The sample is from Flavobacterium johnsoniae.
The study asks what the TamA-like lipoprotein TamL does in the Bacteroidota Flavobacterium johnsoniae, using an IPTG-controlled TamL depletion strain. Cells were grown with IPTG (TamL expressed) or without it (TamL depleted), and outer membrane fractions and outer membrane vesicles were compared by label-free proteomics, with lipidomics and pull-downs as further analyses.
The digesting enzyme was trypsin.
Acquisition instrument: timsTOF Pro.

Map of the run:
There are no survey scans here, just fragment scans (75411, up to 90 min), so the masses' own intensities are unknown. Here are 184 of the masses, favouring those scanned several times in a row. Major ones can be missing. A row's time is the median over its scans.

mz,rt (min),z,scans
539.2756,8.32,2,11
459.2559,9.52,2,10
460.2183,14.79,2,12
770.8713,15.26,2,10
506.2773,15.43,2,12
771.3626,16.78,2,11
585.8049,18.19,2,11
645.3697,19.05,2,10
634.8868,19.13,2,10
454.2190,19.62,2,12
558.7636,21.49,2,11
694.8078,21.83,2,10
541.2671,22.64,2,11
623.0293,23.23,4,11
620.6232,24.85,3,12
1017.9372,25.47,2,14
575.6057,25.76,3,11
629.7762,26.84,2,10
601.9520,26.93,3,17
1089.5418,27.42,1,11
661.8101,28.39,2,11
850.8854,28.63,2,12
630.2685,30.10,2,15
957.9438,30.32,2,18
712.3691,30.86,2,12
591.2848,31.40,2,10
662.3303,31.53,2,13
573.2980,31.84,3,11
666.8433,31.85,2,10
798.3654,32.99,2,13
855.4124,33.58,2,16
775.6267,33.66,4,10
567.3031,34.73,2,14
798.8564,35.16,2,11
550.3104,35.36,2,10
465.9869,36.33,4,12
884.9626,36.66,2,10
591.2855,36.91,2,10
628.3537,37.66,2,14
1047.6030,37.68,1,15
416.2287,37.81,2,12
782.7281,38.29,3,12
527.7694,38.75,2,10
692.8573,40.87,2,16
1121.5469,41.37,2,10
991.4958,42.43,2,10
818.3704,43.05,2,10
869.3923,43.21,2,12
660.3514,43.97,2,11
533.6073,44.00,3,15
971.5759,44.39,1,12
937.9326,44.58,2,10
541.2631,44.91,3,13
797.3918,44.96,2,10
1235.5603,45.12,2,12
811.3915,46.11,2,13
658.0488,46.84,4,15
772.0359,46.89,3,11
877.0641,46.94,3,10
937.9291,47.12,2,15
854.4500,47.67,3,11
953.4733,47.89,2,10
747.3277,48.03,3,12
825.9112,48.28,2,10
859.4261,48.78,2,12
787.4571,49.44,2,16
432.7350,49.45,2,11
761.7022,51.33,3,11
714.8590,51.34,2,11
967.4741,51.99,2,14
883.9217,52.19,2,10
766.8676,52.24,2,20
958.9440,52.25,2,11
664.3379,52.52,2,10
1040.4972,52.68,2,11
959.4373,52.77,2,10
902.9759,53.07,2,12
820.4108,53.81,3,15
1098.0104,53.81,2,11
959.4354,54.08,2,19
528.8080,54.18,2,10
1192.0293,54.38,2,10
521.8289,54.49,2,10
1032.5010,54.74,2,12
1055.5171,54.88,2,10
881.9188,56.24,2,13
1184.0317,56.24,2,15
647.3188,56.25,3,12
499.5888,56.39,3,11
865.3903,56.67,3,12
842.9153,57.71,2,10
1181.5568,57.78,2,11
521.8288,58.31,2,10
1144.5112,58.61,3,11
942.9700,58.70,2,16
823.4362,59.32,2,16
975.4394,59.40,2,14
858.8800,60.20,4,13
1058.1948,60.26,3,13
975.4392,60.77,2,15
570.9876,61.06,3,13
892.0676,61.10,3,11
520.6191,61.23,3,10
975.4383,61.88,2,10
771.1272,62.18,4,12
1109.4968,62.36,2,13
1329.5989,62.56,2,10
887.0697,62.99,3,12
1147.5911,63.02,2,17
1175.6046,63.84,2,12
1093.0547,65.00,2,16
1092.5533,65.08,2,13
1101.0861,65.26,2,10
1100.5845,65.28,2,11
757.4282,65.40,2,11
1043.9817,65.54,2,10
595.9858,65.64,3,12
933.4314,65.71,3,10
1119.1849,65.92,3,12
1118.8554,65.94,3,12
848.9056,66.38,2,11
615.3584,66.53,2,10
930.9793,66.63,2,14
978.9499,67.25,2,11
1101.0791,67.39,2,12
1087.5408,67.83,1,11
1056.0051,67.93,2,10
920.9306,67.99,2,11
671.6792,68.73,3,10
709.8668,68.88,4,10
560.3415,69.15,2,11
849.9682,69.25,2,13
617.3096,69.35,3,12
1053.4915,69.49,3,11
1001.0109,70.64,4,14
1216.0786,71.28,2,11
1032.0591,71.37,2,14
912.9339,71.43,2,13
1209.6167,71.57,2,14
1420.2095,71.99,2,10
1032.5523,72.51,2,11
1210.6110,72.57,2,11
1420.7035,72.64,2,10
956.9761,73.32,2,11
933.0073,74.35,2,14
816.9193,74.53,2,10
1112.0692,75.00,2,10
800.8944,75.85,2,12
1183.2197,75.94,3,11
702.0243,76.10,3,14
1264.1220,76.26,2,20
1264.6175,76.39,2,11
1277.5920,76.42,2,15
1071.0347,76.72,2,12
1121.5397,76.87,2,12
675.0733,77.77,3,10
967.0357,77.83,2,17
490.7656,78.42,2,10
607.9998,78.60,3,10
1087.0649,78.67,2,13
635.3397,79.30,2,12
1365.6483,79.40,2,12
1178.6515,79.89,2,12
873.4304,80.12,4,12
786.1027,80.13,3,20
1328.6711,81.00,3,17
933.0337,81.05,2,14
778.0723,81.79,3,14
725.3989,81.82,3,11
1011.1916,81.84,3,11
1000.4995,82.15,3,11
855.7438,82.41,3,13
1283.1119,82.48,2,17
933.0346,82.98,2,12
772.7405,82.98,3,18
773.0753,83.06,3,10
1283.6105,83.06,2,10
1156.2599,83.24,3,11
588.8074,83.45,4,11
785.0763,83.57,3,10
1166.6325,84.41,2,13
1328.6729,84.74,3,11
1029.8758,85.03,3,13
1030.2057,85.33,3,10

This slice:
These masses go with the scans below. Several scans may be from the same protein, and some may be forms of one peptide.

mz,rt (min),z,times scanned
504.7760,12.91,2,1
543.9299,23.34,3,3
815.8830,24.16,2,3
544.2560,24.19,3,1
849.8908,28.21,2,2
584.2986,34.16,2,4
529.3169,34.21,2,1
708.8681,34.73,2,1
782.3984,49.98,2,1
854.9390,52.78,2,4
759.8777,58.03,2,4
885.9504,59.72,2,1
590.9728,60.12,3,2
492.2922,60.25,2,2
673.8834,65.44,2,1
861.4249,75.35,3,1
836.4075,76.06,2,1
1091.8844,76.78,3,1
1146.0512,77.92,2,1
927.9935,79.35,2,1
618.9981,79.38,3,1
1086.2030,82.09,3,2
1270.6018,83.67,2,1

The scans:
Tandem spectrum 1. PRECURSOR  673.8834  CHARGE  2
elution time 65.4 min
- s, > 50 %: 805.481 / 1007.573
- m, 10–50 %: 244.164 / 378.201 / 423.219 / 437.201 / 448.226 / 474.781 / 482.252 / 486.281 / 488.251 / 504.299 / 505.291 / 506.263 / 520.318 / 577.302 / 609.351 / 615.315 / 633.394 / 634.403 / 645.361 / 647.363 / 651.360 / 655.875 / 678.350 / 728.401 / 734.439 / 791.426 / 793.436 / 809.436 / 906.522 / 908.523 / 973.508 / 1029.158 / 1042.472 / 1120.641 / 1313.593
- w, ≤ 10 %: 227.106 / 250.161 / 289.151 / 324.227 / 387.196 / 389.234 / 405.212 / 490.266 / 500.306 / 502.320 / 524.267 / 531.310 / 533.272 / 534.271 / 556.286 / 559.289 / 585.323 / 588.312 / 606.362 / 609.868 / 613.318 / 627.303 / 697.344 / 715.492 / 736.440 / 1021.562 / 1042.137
Best candidate: EPITTATLYLPK - 0.99
Protein: RagB/SusD domain protein (Fjoh_0184, A5FNK0)
Fragment assignments:
m/z 227.106: b2
m/z 244.164: y2
m/z 378.201: int(TLY)
m/z 423.219: b4-H2O
m/z 504.299: y9²⁺
m/z 520.318: y4
m/z 524.267: b5-H2O
m/z 585.323: a6
m/z 609.351: y11²⁺
m/z 613.318: b6
m/z 633.394: y5
m/z 734.439: y6
m/z 805.481: y7
m/z 809.436: b8-H2O
m/z 906.522: y8
m/z 1007.573: y9
m/z 1120.641: y10

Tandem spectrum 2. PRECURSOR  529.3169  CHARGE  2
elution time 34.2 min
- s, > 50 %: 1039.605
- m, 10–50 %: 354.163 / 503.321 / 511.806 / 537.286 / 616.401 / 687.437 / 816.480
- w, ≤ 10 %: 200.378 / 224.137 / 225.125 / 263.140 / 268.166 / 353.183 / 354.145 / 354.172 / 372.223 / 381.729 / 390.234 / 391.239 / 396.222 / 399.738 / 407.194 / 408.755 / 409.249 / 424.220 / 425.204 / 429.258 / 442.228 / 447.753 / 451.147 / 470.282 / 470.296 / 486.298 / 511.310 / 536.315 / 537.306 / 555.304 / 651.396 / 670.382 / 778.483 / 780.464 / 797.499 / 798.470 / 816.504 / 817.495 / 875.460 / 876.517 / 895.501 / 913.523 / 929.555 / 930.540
Best candidate: QLEALLKDK - 0.99
Protein: Alanine--tRNA ligase (alaS, A5FIP9)
Fragment assignments:
m/z 224.137: b2-H2O
m/z 225.125: b2-NH3
m/z 353.183: b3-H2O
m/z 354.163: b3-NH3
m/z 372.223: y3-H2O
m/z 390.234: y3
m/z 399.738: y7-H2O²⁺
m/z 424.220: b4-H2O
m/z 425.204: b4-NH3
m/z 442.228: b4
m/z 447.753: b8-NH3²⁺
m/z 470.296: int(LLKD)
m/z 503.321: y4
m/z 537.306: b5-H2O
m/z 616.401: y5
m/z 687.437: y6
m/z 778.483: b7-H2O
m/z 798.470: y7-H2O
m/z 816.480: y7
m/z 929.555: y8

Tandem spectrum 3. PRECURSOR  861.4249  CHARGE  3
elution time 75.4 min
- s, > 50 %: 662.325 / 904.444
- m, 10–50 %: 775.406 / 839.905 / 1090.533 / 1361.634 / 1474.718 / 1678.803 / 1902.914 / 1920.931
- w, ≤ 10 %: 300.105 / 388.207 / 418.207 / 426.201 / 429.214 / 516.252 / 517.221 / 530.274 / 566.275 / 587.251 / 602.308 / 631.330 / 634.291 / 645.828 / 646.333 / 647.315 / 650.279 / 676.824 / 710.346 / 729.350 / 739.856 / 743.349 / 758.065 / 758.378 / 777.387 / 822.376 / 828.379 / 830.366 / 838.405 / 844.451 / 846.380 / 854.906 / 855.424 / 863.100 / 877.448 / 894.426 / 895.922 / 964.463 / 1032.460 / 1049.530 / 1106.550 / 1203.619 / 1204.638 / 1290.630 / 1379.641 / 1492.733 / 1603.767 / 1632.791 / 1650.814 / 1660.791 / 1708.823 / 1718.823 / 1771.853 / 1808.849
Best candidate: KYNQEITTAGGESLWELPFADGR - 0.99
Protein: RagB/SusD domain protein (Fjoh_0184, A5FNK0)
Fragment assignments:
m/z 388.207: y7²⁺
m/z 418.207: y4
m/z 429.214: int(LWE)
m/z 516.252: b4-H2O
m/z 602.308: y10²⁺
m/z 645.828: y11²⁺
m/z 662.325: y6
m/z 710.346: y12²⁺
m/z 758.378: b6-H2O
m/z 775.406: y7
m/z 839.905: b15²⁺
m/z 855.424: prec-H2O³⁺
m/z 877.448: b7
m/z 895.922: b16-NH3²⁺
m/z 904.444: y8
m/z 1049.530: b9
m/z 1090.533: y9
m/z 1106.550: b10
m/z 1203.619: y10
m/z 1290.630: y11
m/z 1361.634: b13-H2O
m/z 1379.641: b13
m/z 1474.718: b14-H2O
m/z 1492.733: b14
m/z 1650.814: a15
m/z 1660.791: b15-H2O
m/z 1678.803: b15
m/z 1902.914: b17-H2O
m/z 1920.931: b17

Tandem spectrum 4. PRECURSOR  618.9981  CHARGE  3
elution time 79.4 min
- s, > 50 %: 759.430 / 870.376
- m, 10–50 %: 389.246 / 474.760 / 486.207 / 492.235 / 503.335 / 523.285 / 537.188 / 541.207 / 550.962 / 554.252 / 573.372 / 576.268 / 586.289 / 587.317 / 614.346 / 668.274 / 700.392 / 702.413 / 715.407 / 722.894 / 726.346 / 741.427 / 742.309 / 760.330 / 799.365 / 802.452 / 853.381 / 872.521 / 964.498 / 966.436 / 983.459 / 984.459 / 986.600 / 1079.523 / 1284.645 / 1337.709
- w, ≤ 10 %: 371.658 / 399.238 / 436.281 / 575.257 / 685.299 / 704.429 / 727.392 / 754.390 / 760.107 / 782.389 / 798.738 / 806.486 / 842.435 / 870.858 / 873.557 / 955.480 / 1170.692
Best candidate: PSPGTNMGQLLGEALTLR - 0.99
Protein: RagB/SusD domain protein (Fjoh_0184, A5FNK0)
Fragment assignments:
m/z 389.246: y3
m/z 554.252: b6
m/z 573.372: y5
m/z 668.274: b7-NH3
m/z 685.299: b7
m/z 702.413: y6
m/z 741.427: y7-H2O
m/z 742.309: b8
m/z 759.430: y7
m/z 870.376: b9
m/z 872.521: y8
m/z 966.436: b10-NH3
m/z 983.459: b10
m/z 984.459: b10 isotope
m/z 1079.523: b11-NH3
m/z 1170.692: y11

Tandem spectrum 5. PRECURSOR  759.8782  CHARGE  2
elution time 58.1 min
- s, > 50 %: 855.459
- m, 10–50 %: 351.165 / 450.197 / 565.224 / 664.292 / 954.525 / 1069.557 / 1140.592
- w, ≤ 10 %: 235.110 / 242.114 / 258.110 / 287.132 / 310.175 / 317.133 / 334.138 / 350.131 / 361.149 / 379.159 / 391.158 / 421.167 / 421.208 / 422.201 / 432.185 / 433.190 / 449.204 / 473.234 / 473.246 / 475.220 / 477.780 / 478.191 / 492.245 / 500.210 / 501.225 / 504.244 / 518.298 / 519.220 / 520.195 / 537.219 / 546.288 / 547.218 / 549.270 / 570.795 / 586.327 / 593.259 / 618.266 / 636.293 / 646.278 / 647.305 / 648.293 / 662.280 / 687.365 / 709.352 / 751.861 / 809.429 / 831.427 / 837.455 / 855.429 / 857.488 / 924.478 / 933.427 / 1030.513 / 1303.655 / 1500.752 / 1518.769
Best candidate: SGAYADVPATLYYK - 0.99
Protein: RagB/SusD domain protein (Fjoh_0184, A5FNK0)
Fragment assignments:
m/z 310.175: y2
m/z 350.131: int(YAD)
m/z 351.165: a4
m/z 361.149: b4-H2O
m/z 379.159: b4
m/z 421.167: int(AYAD)
m/z 422.201: a5
m/z 432.185: b5-H2O
m/z 449.204: int(YADV)
m/z 450.197: b5
m/z 473.234: y3
m/z 546.288: int(PATLY)
m/z 547.218: b6-H2O
m/z 565.224: b6
m/z 570.795: y10²⁺
m/z 586.327: y4
m/z 636.293: a7
m/z 646.278: b7-H2O
m/z 664.292: b7
m/z 687.365: y5
m/z 709.352: int(PATLYY)
m/z 837.455: y7-H2O
m/z 855.459: y7
m/z 933.427: b10
m/z 954.525: y8
m/z 1069.557: y9
m/z 1140.592: y10
m/z 1303.655: y11

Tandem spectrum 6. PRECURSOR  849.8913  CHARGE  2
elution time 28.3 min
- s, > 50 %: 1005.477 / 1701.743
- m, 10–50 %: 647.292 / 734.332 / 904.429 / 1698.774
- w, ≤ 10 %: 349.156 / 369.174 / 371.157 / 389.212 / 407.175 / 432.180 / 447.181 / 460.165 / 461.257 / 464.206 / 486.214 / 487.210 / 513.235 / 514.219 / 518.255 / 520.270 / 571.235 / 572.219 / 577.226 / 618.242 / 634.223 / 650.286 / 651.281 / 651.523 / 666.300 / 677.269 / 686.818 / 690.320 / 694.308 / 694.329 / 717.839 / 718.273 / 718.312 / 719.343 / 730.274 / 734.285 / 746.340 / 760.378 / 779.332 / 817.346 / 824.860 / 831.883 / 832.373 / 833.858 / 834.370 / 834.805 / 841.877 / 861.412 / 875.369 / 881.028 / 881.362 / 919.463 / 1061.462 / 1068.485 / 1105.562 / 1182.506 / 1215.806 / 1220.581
Best candidate: YTTNDVTGISEEQNK - 0.99
Protein: Alanine--tRNA ligase (alaS, A5FIP9)
Fragment assignments:
m/z 389.212: y3
m/z 518.255: y4
m/z 577.226: b5-H2O
m/z 647.292: y5
m/z 677.269: b6-NH3
m/z 694.308: b6
m/z 717.839: y13²⁺
m/z 734.332: y6
m/z 834.370: b8-H2O
m/z 904.429: y8
m/z 1005.477: y9
m/z 1698.774: prec

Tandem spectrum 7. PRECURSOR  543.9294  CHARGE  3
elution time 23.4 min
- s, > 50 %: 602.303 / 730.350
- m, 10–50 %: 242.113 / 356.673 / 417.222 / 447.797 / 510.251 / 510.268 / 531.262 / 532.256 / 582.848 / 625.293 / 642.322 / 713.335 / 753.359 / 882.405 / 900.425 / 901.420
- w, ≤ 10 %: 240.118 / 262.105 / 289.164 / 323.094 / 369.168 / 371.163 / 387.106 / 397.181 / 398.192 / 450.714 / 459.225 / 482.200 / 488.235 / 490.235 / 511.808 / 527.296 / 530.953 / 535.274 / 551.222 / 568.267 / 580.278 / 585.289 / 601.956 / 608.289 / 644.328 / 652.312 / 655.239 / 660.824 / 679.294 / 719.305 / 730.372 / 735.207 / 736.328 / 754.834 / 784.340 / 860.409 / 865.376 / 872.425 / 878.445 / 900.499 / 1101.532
Best candidate: HTSAIDQFQANGANR - 0.99
Protein: RagB/SusD domain protein (Fjoh_0184, A5FNK0)
Fragment assignments:
m/z 289.164: y2
m/z 397.181: b4
m/z 417.222: y4
m/z 450.714: b8²⁺
m/z 510.268: b5
m/z 531.262: y5
m/z 602.303: y6
m/z 608.289: y11-H2O²⁺
m/z 625.293: b6
m/z 713.335: y7-NH3
m/z 730.350: y7
m/z 736.328: b7-NH3
m/z 753.359: b7
m/z 860.409: y8-NH3
m/z 872.425: a8
m/z 882.405: b8-H2O
m/z 900.425: b8
m/z 901.420: b8 isotope

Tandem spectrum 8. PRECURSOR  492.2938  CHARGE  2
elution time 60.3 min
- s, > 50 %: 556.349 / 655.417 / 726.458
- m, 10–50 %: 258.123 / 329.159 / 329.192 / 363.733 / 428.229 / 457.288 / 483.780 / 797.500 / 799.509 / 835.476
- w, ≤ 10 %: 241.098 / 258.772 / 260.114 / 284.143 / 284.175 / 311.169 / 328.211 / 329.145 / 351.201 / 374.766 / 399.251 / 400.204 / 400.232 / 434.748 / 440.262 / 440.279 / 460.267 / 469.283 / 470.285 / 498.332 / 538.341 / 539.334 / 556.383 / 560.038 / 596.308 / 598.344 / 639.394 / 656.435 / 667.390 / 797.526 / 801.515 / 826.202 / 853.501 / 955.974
Best candidate: AWAVQPALK - 0.35 or AAWVQPALK - 0.10
Two adjacent residues could be the other way round.
Fragment assignments, taking the likeliest candidate:
m/z 258.123: b2
m/z 328.211: y6²⁺
m/z 329.159: b3
m/z 363.733: y7²⁺
m/z 428.229: b4
m/z 483.780: prec-NH3²⁺
m/z 556.349: y5
m/z 655.417: y6
m/z 726.458: y7

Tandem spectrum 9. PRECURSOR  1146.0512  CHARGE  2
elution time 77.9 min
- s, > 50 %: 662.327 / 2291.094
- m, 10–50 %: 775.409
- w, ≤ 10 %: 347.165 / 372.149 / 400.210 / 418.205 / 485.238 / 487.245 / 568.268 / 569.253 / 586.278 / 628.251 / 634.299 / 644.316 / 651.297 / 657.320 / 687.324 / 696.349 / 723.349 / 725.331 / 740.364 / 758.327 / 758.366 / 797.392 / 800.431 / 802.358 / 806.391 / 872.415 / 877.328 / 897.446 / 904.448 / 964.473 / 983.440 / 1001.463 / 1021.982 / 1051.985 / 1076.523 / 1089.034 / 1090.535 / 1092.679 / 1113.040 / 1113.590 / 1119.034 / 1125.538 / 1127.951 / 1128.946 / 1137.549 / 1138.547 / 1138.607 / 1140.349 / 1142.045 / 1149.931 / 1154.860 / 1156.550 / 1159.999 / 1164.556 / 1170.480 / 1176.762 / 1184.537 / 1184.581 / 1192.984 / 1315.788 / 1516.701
Relative to scan 3, the neutral mass is about 291.17 Da lighter. Shared peaks include scan 3's y4, y6, y7, y8 and y9. Shifted by that mass: that scan's b7 to 586.278 (b5 here), b9 to 758.366 (b7 here).
Best candidate: NQEITTAGGESLWELPFADGR - 0.99
Protein: RagB/SusD domain protein (Fjoh_0184, A5FNK0)
Fragment assignments:
m/z 347.165: y3
m/z 372.149: b3
m/z 418.205: y4
m/z 485.238: b4
m/z 568.268: b5-H2O
m/z 569.253: b5-NH3
m/z 586.278: b5
m/z 644.316: y6-H2O
m/z 662.327: y6
m/z 687.324: b6
m/z 740.364: b7-H2O
m/z 758.366: b7
m/z 775.409: y7
m/z 797.392: b8-H2O
m/z 872.415: b9
m/z 904.448: y8
m/z 983.440: b10-H2O
m/z 1001.463: b10
m/z 1089.034: y20²⁺
m/z 1090.535: y9
m/z 1137.549: prec-NH3²⁺
m/z 1184.537: b12-NH3
m/z 1516.701: b14
m/z 2291.094: prec

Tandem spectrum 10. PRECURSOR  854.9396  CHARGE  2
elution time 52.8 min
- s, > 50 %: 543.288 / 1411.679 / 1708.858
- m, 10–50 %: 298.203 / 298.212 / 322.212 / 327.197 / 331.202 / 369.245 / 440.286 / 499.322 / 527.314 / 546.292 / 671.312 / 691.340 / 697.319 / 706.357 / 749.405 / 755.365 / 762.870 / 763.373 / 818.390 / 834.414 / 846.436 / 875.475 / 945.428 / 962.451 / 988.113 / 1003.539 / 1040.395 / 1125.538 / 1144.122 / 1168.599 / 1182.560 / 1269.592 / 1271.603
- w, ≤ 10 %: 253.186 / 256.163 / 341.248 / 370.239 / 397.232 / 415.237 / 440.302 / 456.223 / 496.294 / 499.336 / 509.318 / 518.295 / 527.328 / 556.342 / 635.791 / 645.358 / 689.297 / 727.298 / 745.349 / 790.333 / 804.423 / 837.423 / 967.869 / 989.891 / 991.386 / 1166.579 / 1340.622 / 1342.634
Best candidate: LALAASGYQQYPDGVR - 0.99
Protein: RagB/SusD domain protein (Fjoh_0184, A5FNK0)
Fragment assignments:
m/z 298.212: b3
m/z 369.245: b4
m/z 440.286: b5
m/z 499.322: a6
m/z 509.318: b6-H2O
m/z 527.314: b6
m/z 543.288: y5
m/z 697.319: y13-H2O²⁺
m/z 706.357: y6
m/z 762.870: y14²⁺
m/z 834.414: y7
m/z 846.436: prec-NH3²⁺
m/z 875.475: b9
m/z 945.428: y8-NH3
m/z 962.451: y8
m/z 1003.539: b10
m/z 1125.538: y9
m/z 1166.579: b11
m/z 1182.560: y10
m/z 1269.592: y11
m/z 1340.622: y12
m/z 1411.679: y13
m/z 1708.858: prec

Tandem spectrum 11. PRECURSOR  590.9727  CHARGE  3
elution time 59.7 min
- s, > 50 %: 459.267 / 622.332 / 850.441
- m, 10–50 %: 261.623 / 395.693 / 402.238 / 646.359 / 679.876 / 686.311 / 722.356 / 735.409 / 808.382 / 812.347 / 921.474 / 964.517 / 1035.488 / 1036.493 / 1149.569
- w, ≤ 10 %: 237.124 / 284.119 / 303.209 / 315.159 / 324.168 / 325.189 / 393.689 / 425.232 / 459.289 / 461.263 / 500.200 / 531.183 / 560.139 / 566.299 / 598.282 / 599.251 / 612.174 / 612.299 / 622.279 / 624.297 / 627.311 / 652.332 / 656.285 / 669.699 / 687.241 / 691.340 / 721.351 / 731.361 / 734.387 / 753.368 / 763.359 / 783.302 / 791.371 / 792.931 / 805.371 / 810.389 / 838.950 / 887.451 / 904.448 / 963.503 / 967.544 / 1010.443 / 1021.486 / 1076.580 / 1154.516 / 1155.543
Best candidate: YKTDNVSLDIYGLNR - 0.99
Protein: RagB/SusD domain protein (Fjoh_0184, A5FNK0)
Fragment assignments:
m/z 395.693: b7-H2O²⁺
m/z 459.267: y4
m/z 622.279: b5
m/z 622.332: y5
m/z 721.351: b6
m/z 731.361: y13-H2O²⁺
m/z 735.409: y6
m/z 808.382: b7
m/z 850.441: y7
m/z 904.448: b8-NH3
m/z 921.474: b8
m/z 1036.493: b9
m/z 1149.569: b10

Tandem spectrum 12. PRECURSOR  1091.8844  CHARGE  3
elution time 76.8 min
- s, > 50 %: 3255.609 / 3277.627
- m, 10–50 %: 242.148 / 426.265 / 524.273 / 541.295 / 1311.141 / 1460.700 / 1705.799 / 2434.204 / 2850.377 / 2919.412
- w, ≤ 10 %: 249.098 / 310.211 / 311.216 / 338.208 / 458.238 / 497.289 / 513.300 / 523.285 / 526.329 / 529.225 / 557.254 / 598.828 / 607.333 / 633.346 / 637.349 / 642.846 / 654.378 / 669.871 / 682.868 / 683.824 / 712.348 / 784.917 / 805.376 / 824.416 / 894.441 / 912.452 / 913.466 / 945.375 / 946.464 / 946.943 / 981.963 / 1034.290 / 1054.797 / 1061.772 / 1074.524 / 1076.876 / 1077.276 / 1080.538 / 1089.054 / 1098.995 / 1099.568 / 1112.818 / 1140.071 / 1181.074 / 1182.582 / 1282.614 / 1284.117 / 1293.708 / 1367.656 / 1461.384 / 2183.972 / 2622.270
Best candidate: QLIADLGEASTLVAWPNETSYTSTVEHVNK - 0.90
Protein: RagB/SusD domain protein (Fjoh_0184, A5FNK0)
Fragment assignments:
m/z 242.148: b2
m/z 338.208: b3-NH3
m/z 426.265: b4
m/z 497.289: y4
m/z 513.300: a5
m/z 523.285: b5-H2O
m/z 524.273: b5-NH3
m/z 529.225: int(PNETS)
m/z 541.295: b5
m/z 637.349: b6-NH3
m/z 654.378: b6
m/z 894.441: b9-NH3
m/z 913.466: y8
m/z 981.963: y17²⁺
m/z 1099.568: b11
m/z 1293.708: b13-H2O
m/z 1705.799: y15
m/z 2434.204: y22
m/z 2919.412: y27

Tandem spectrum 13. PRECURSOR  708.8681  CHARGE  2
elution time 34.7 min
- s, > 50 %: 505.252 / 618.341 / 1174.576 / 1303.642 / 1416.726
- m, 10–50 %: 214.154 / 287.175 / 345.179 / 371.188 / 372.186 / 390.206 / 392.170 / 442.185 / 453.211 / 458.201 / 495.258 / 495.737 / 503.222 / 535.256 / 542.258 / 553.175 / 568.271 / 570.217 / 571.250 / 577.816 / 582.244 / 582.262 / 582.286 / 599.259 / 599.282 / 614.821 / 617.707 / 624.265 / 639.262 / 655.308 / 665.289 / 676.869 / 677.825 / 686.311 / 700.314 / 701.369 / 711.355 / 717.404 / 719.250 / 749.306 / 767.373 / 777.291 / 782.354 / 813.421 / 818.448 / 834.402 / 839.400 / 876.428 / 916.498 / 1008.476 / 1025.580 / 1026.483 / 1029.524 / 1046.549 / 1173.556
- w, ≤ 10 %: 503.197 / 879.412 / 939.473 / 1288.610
Best candidate: IQENNTVIIC[Carbamidomethyl]GR - 0.98
Protein: Uncharacterized oxidoreductase (SAMN05444388_10733, A0A1M5QHU1)
Fragment assignments:
m/z 214.154: a2
m/z 371.188: b3
m/z 392.170: y3
m/z 505.252: y4
m/z 582.244: b5-NH3
m/z 599.282: b5
m/z 618.341: y5
m/z 700.314: b6
m/z 717.404: y6
m/z 782.354: b7-NH3
m/z 818.448: y7
m/z 1025.580: b9
m/z 1029.524: y9-NH3
m/z 1046.549: y9
m/z 1303.642: y11
m/z 1416.726: prec

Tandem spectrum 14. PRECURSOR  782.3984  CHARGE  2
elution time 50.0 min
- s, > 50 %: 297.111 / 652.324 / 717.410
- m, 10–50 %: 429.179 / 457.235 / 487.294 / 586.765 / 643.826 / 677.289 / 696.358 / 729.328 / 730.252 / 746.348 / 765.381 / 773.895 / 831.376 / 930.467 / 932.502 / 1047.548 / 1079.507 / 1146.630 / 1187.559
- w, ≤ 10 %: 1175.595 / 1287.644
Best candidate: FIQENNTVIIC[Carbamidomethyl]GR - 0.90
Protein: Uncharacterized oxidoreductase (SAMN05444388_10733, A0A1M5QHU1)
Fragment assignments:
m/z 652.324: y11²⁺
m/z 717.410: y6
m/z 729.328: b6-NH3
m/z 746.348: b6
m/z 773.895: prec-NH3²⁺
m/z 932.502: y8
m/z 1175.595: y10

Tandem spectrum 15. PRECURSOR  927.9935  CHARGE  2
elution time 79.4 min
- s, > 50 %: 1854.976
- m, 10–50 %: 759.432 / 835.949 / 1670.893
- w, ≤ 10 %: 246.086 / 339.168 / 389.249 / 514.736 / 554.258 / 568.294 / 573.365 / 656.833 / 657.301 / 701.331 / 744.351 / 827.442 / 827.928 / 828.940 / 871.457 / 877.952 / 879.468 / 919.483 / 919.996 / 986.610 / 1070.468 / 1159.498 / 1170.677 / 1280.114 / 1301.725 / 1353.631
Same neutral mass as scan 4, in a different charge state and at about the same time. The peaks in common include that scan's b6, y3, y5, y7 and y11.
Best candidate: PSPGTNMGQLLGEALTLR - 0.99
Protein: RagB/SusD domain protein (Fjoh_0184, A5FNK0)
Fragment assignments:
m/z 339.168: b4
m/z 389.249: y3
m/z 554.258: b6
m/z 573.365: y5
m/z 759.432: y7
m/z 827.442: y16-NH3²⁺
m/z 835.949: y16²⁺
m/z 879.468: y17²⁺
m/z 919.483: prec-NH3²⁺
m/z 1170.677: y11
m/z 1301.725: y12
m/z 1353.631: b14
m/z 1670.893: y16
m/z 1854.976: prec

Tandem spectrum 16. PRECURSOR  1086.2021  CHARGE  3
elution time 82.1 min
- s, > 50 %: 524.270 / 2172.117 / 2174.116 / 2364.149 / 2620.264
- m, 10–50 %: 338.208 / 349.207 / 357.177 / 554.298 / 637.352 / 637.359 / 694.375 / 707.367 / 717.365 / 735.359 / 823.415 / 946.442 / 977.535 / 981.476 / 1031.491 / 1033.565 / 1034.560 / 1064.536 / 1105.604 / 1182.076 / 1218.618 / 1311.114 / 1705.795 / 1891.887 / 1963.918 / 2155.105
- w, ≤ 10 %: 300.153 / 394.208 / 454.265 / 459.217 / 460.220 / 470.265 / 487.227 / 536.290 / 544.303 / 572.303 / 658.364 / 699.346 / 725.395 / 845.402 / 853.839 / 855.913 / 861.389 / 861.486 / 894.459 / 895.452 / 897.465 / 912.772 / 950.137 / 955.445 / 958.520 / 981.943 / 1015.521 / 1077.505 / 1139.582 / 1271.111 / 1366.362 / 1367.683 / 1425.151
Best candidate: [Gln->pyro-Glu]-QLIADLGEASTLVAWPNETSYTSTVEHVNK - 0.90
Protein: RagB/SusD domain protein (Fjoh_0184, A5FNK0)
Fragment assignments:
m/z 300.153: int(IAD)
m/z 338.208: b3
m/z 357.177: int(ADLG)
m/z 524.270: b5
m/z 637.352: b6
m/z 694.375: b7
m/z 725.395: y6
m/z 823.415: b8
m/z 894.459: b9
m/z 895.452: y8-H2O
m/z 946.442: y16²⁺
m/z 981.476: b10
m/z 1031.491: y18²⁺
m/z 1064.536: b11-H2O
m/z 1182.076: y21²⁺
m/z 1705.795: y15
m/z 1891.887: y16
m/z 2620.264: y24
Probable second peptide in the scan: GATASALYGYLAGNGVLMITTK [z=2] - y3 349.207, b6 459.217, b7 572.303, b10 955.445, y10 1033.565

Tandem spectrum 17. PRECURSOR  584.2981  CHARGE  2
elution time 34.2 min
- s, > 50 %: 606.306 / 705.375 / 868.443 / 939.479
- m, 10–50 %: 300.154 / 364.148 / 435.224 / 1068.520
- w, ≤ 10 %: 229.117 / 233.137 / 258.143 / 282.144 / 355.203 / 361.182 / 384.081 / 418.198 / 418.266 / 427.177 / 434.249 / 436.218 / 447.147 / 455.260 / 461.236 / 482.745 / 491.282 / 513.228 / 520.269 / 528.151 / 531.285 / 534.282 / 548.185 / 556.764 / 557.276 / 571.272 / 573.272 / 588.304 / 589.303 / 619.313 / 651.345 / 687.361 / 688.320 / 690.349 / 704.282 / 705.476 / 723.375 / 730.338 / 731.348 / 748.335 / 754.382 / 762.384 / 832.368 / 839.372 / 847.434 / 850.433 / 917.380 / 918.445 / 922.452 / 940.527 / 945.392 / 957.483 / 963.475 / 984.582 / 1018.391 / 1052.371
Best candidate: VEAYVDGLSSK - 0.99
Protein: RagB/SusD domain protein (Fjoh_0184, A5FNK0)
Fragment assignments:
m/z 229.117: b2
m/z 258.143: int(GLS)
m/z 282.144: b3-H2O
m/z 300.154: b3
m/z 364.148: int(EAY)
m/z 461.236: y9-H2O²⁺
m/z 491.282: y5
m/z 588.304: y6-H2O
m/z 606.306: y6
m/z 687.361: y7-H2O
m/z 705.375: y7
m/z 847.434: b8
m/z 850.433: y8-H2O
m/z 868.443: y8
m/z 922.452: y9-NH3
m/z 939.479: y9
m/z 1068.520: y10

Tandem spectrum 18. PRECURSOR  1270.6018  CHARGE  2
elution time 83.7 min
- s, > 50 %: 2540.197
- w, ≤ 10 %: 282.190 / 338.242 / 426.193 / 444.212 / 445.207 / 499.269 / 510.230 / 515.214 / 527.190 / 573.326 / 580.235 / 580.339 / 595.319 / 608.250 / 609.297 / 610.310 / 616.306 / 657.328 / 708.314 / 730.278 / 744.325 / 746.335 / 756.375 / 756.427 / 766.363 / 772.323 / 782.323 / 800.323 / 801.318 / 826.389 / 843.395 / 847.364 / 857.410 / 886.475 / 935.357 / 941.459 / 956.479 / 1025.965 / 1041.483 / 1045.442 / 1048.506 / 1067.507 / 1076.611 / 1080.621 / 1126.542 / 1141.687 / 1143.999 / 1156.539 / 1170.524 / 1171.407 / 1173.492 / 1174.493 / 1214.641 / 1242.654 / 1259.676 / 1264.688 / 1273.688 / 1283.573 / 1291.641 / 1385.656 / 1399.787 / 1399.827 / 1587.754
Best candidate: VTAGDWNVIVEDDIQEFVGYDR - 0.90
Protein: Alanine--tRNA ligase (alaS, A5FIP9)
Fragment assignments:
m/z 426.193: b5-H2O
m/z 444.212: b5
m/z 510.230: y4
m/z 609.297: y5
m/z 744.325: b7
m/z 756.375: y6
m/z 843.395: b8
m/z 956.479: b9
m/z 1126.542: y9
m/z 1170.524: y20²⁺
m/z 2540.197: prec

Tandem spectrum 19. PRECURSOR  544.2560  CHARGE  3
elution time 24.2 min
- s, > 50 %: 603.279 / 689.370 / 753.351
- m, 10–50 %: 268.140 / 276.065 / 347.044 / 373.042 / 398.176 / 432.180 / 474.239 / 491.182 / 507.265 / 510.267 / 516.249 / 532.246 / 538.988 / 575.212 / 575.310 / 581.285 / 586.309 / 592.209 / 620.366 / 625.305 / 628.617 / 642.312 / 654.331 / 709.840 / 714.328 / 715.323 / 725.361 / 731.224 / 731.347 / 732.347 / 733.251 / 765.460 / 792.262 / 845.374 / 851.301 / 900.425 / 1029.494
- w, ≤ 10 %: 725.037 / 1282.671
Compared with scan 7, the neutral mass is about 0.98 Da heavier. The peaks in common include scan 7's b5, b6, b7 and b8. Moved by the same mass: that scan's y5 to 532.246, y6 to 603.279, y7 to 731.347.
Best candidate: HTSAIDQFQAN[Deamidated]GANR - 0.70 or HTSAIDQFQANGAN[Deamidated]R - 0.15
Same sequence; the site is what is uncertain.
Protein: RagB/SusD domain protein (Fjoh_0184, A5FNK0)
Fragment assignments, taking the likeliest candidate:
m/z 510.267: b5
m/z 532.246: y5
m/z 603.279: y6
m/z 625.305: b6
m/z 714.328: y7-NH3
m/z 725.361: a7
m/z 731.347: y7
m/z 753.351: b7
m/z 900.425: b8

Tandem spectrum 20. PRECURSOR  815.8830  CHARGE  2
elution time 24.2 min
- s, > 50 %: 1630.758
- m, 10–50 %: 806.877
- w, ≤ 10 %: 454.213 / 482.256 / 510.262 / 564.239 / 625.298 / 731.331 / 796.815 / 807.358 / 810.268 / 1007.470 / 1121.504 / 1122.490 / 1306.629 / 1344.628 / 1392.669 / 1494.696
Best candidate: HTSAIDQFQAN[Deamidated]GANR - 0.45 or HTSAIDQFQANGAN[Deamidated]R - 0.10 or HTSAIDQFQ[Deamidated]ANGANR - 0.10 or HTSAIDQ[Deamidated]FQANGANR - 0.10
Same sequence; the site is what is uncertain.
Protein: RagB/SusD domain protein (Fjoh_0184, A5FNK0), if the peptide is right
Fragment assignments, taking the likeliest candidate:
m/z 510.262: b5
m/z 625.298: b6
m/z 731.331: y7
m/z 806.877: prec-H2O²⁺
m/z 807.358: prec-NH3²⁺
m/z 1121.504: y10
m/z 1392.669: y13
m/z 1630.758: prec

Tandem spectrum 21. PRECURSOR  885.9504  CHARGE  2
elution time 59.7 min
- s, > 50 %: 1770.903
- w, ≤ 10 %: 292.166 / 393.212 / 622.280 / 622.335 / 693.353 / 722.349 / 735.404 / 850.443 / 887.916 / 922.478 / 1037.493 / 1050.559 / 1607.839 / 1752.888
Same neutral mass as scan 11, in a different charge state and at about the same time. Recurring here: scan 11's b5, y5, y6 and y7.
Best candidate: YKTDNVSLDIYGLNR - 0.90
Protein: RagB/SusD domain protein (Fjoh_0184, A5FNK0)
Fragment assignments:
m/z 292.166: b2
m/z 393.212: b3
m/z 622.280: b5
m/z 622.335: y5
m/z 735.404: y6
m/z 850.443: y7
m/z 1050.559: y9
m/z 1607.839: y14
m/z 1770.903: prec

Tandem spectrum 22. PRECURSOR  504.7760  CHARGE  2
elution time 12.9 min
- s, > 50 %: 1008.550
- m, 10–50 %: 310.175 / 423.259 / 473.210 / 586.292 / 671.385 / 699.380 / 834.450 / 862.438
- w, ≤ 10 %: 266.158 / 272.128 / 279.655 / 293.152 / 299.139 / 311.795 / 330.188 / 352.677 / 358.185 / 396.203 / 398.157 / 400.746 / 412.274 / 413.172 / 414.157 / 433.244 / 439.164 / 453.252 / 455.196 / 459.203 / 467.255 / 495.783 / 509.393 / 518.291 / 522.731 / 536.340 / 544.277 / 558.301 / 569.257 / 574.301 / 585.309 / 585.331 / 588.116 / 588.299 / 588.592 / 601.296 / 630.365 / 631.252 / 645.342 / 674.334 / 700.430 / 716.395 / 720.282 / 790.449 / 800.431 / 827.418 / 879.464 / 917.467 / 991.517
Best candidate: SNRDIIYK - 0.98
Protein: RagB/SusD domain protein (Fjoh_0184, A5FNK0)
Fragment assignments:
m/z 293.152: y2-NH3
m/z 310.175: y2
m/z 330.188: a3
m/z 358.185: b3
m/z 423.259: y3
m/z 455.196: b4-H2O
m/z 473.210: b4
m/z 536.340: y4
m/z 558.301: a5
m/z 586.292: b5
m/z 671.385: a6
m/z 699.380: b6
m/z 790.449: y6-NH3
m/z 834.450: a7
m/z 862.438: b7
m/z 1008.550: prec

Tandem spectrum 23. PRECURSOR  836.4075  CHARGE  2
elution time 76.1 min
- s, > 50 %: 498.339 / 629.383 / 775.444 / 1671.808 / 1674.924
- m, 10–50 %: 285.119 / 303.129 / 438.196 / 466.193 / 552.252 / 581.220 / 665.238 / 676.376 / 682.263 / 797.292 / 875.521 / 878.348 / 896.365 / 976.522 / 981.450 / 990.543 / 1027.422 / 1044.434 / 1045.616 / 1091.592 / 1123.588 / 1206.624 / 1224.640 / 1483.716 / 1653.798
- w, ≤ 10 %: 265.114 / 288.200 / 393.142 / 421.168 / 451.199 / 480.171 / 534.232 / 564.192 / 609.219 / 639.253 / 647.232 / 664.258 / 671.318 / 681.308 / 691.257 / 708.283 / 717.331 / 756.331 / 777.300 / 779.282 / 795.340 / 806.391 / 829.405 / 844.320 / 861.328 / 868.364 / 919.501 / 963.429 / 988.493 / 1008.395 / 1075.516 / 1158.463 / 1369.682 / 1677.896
Best candidate: TSNYDTDVFMPLIR - 0.99
Protein: Alanine--tRNA ligase (alaS, A5FIP9)
Fragment assignments:
m/z 285.119: b3-H2O
m/z 288.200: y2
m/z 303.129: b3
m/z 393.142: int(NYD)
m/z 438.196: a4
m/z 466.193: b4
m/z 480.171: int(SNYD)
m/z 498.339: y4
m/z 564.192: b5-NH3
m/z 581.220: b5
m/z 629.383: y5
m/z 664.258: b6-H2O
m/z 665.238: b6-NH3
m/z 682.263: b6
m/z 779.282: b7-H2O
m/z 797.292: b7
m/z 868.364: a8
m/z 875.521: y7
m/z 878.348: b8-H2O
m/z 896.365: b8
m/z 990.543: y8
m/z 1091.592: y9
m/z 1206.624: y10
m/z 1369.682: y11
m/z 1483.716: y12
m/z 1671.808: prec

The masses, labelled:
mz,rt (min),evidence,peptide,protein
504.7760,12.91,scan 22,SNRDIIYK,RagB/SusD domain protein (A5FNK0)
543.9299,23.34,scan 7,HTSAIDQFQANGANR,RagB/SusD domain protein (A5FNK0)
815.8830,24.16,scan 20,HTSAIDQFQAN[Deamidated]GANR (only a guess),"RagB/SusD domain protein (A5FNK0), if the peptide is right"
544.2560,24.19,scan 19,HTSAIDQFQAN[Deamidated]GANR (site uncertain),RagB/SusD domain protein (A5FNK0)
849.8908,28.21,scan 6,YTTNDVTGISEEQNK,alaS
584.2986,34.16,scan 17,VEAYVDGLSSK,RagB/SusD domain protein (A5FNK0)
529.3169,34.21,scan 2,QLEALLKDK,alaS
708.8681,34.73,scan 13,IQENNTVIIC[Carbamidomethyl]GR,Uncharacterized oxidoreductase (A0A1M5QHU1)
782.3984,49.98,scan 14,FIQENNTVIIC[Carbamidomethyl]GR,Uncharacterized oxidoreductase (A0A1M5QHU1)
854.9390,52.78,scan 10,LALAASGYQQYPDGVR,RagB/SusD domain protein (A5FNK0)
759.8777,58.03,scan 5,SGAYADVPATLYYK,RagB/SusD domain protein (A5FNK0)
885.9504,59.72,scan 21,YKTDNVSLDIYGLNR,RagB/SusD domain protein (A5FNK0)
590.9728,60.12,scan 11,YKTDNVSLDIYGLNR,RagB/SusD domain protein (A5FNK0)
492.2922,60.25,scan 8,AWAVQPALK (only a guess),-
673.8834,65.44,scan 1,EPITTATLYLPK,RagB/SusD domain protein (A5FNK0)
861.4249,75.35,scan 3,KYNQEITTAGGESLWELPFADGR,RagB/SusD domain protein (A5FNK0)
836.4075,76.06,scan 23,TSNYDTDVFMPLIR,alaS
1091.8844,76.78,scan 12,QLIADLGEASTLVAWPNETSYTSTVEHVNK,RagB/SusD domain protein (A5FNK0)
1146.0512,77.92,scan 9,NQEITTAGGESLWELPFADGR,RagB/SusD domain protein (A5FNK0)
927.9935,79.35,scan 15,PSPGTNMGQLLGEALTLR,RagB/SusD domain protein (A5FNK0)
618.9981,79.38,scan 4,PSPGTNMGQLLGEALTLR,RagB/SusD domain protein (A5FNK0)
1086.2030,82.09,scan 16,[Gln->pyro-Glu]-QLIADLGEASTLVAWPNETSYTSTVEHVNK,RagB/SusD domain protein (A5FNK0)
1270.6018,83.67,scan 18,VTAGDWNVIVEDDIQEFVGYDR,alaS

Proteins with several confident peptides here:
- Scans 1, 3, 4, 5, 7, 9, 10, 11, 12, 15, 16, 17, 19, 21 and 22: 11 peptides of RagB/SusD domain protein (Fjoh_0184, A5FNK0). These scans cover residues 135-152, 171-220, 230-245, 286-308, 319-333, 455-465 and 514-542 of its 604 residues. Scan 20 may belong here too.
- Scans 2, 6, 18 and 23: 4 peptides of Alanine--tRNA ligase (alaS, A5FIP9). These scans cover residues 250-263, 273-287, 454-475 and 751-759 of its 879 residues.
- Scans 13 and 14: 2 peptides of Uncharacterized oxidoreductase (SAMN05444388_10733, A0A1M5QHU1). These scans cover residues 25-37 of its 240 residues.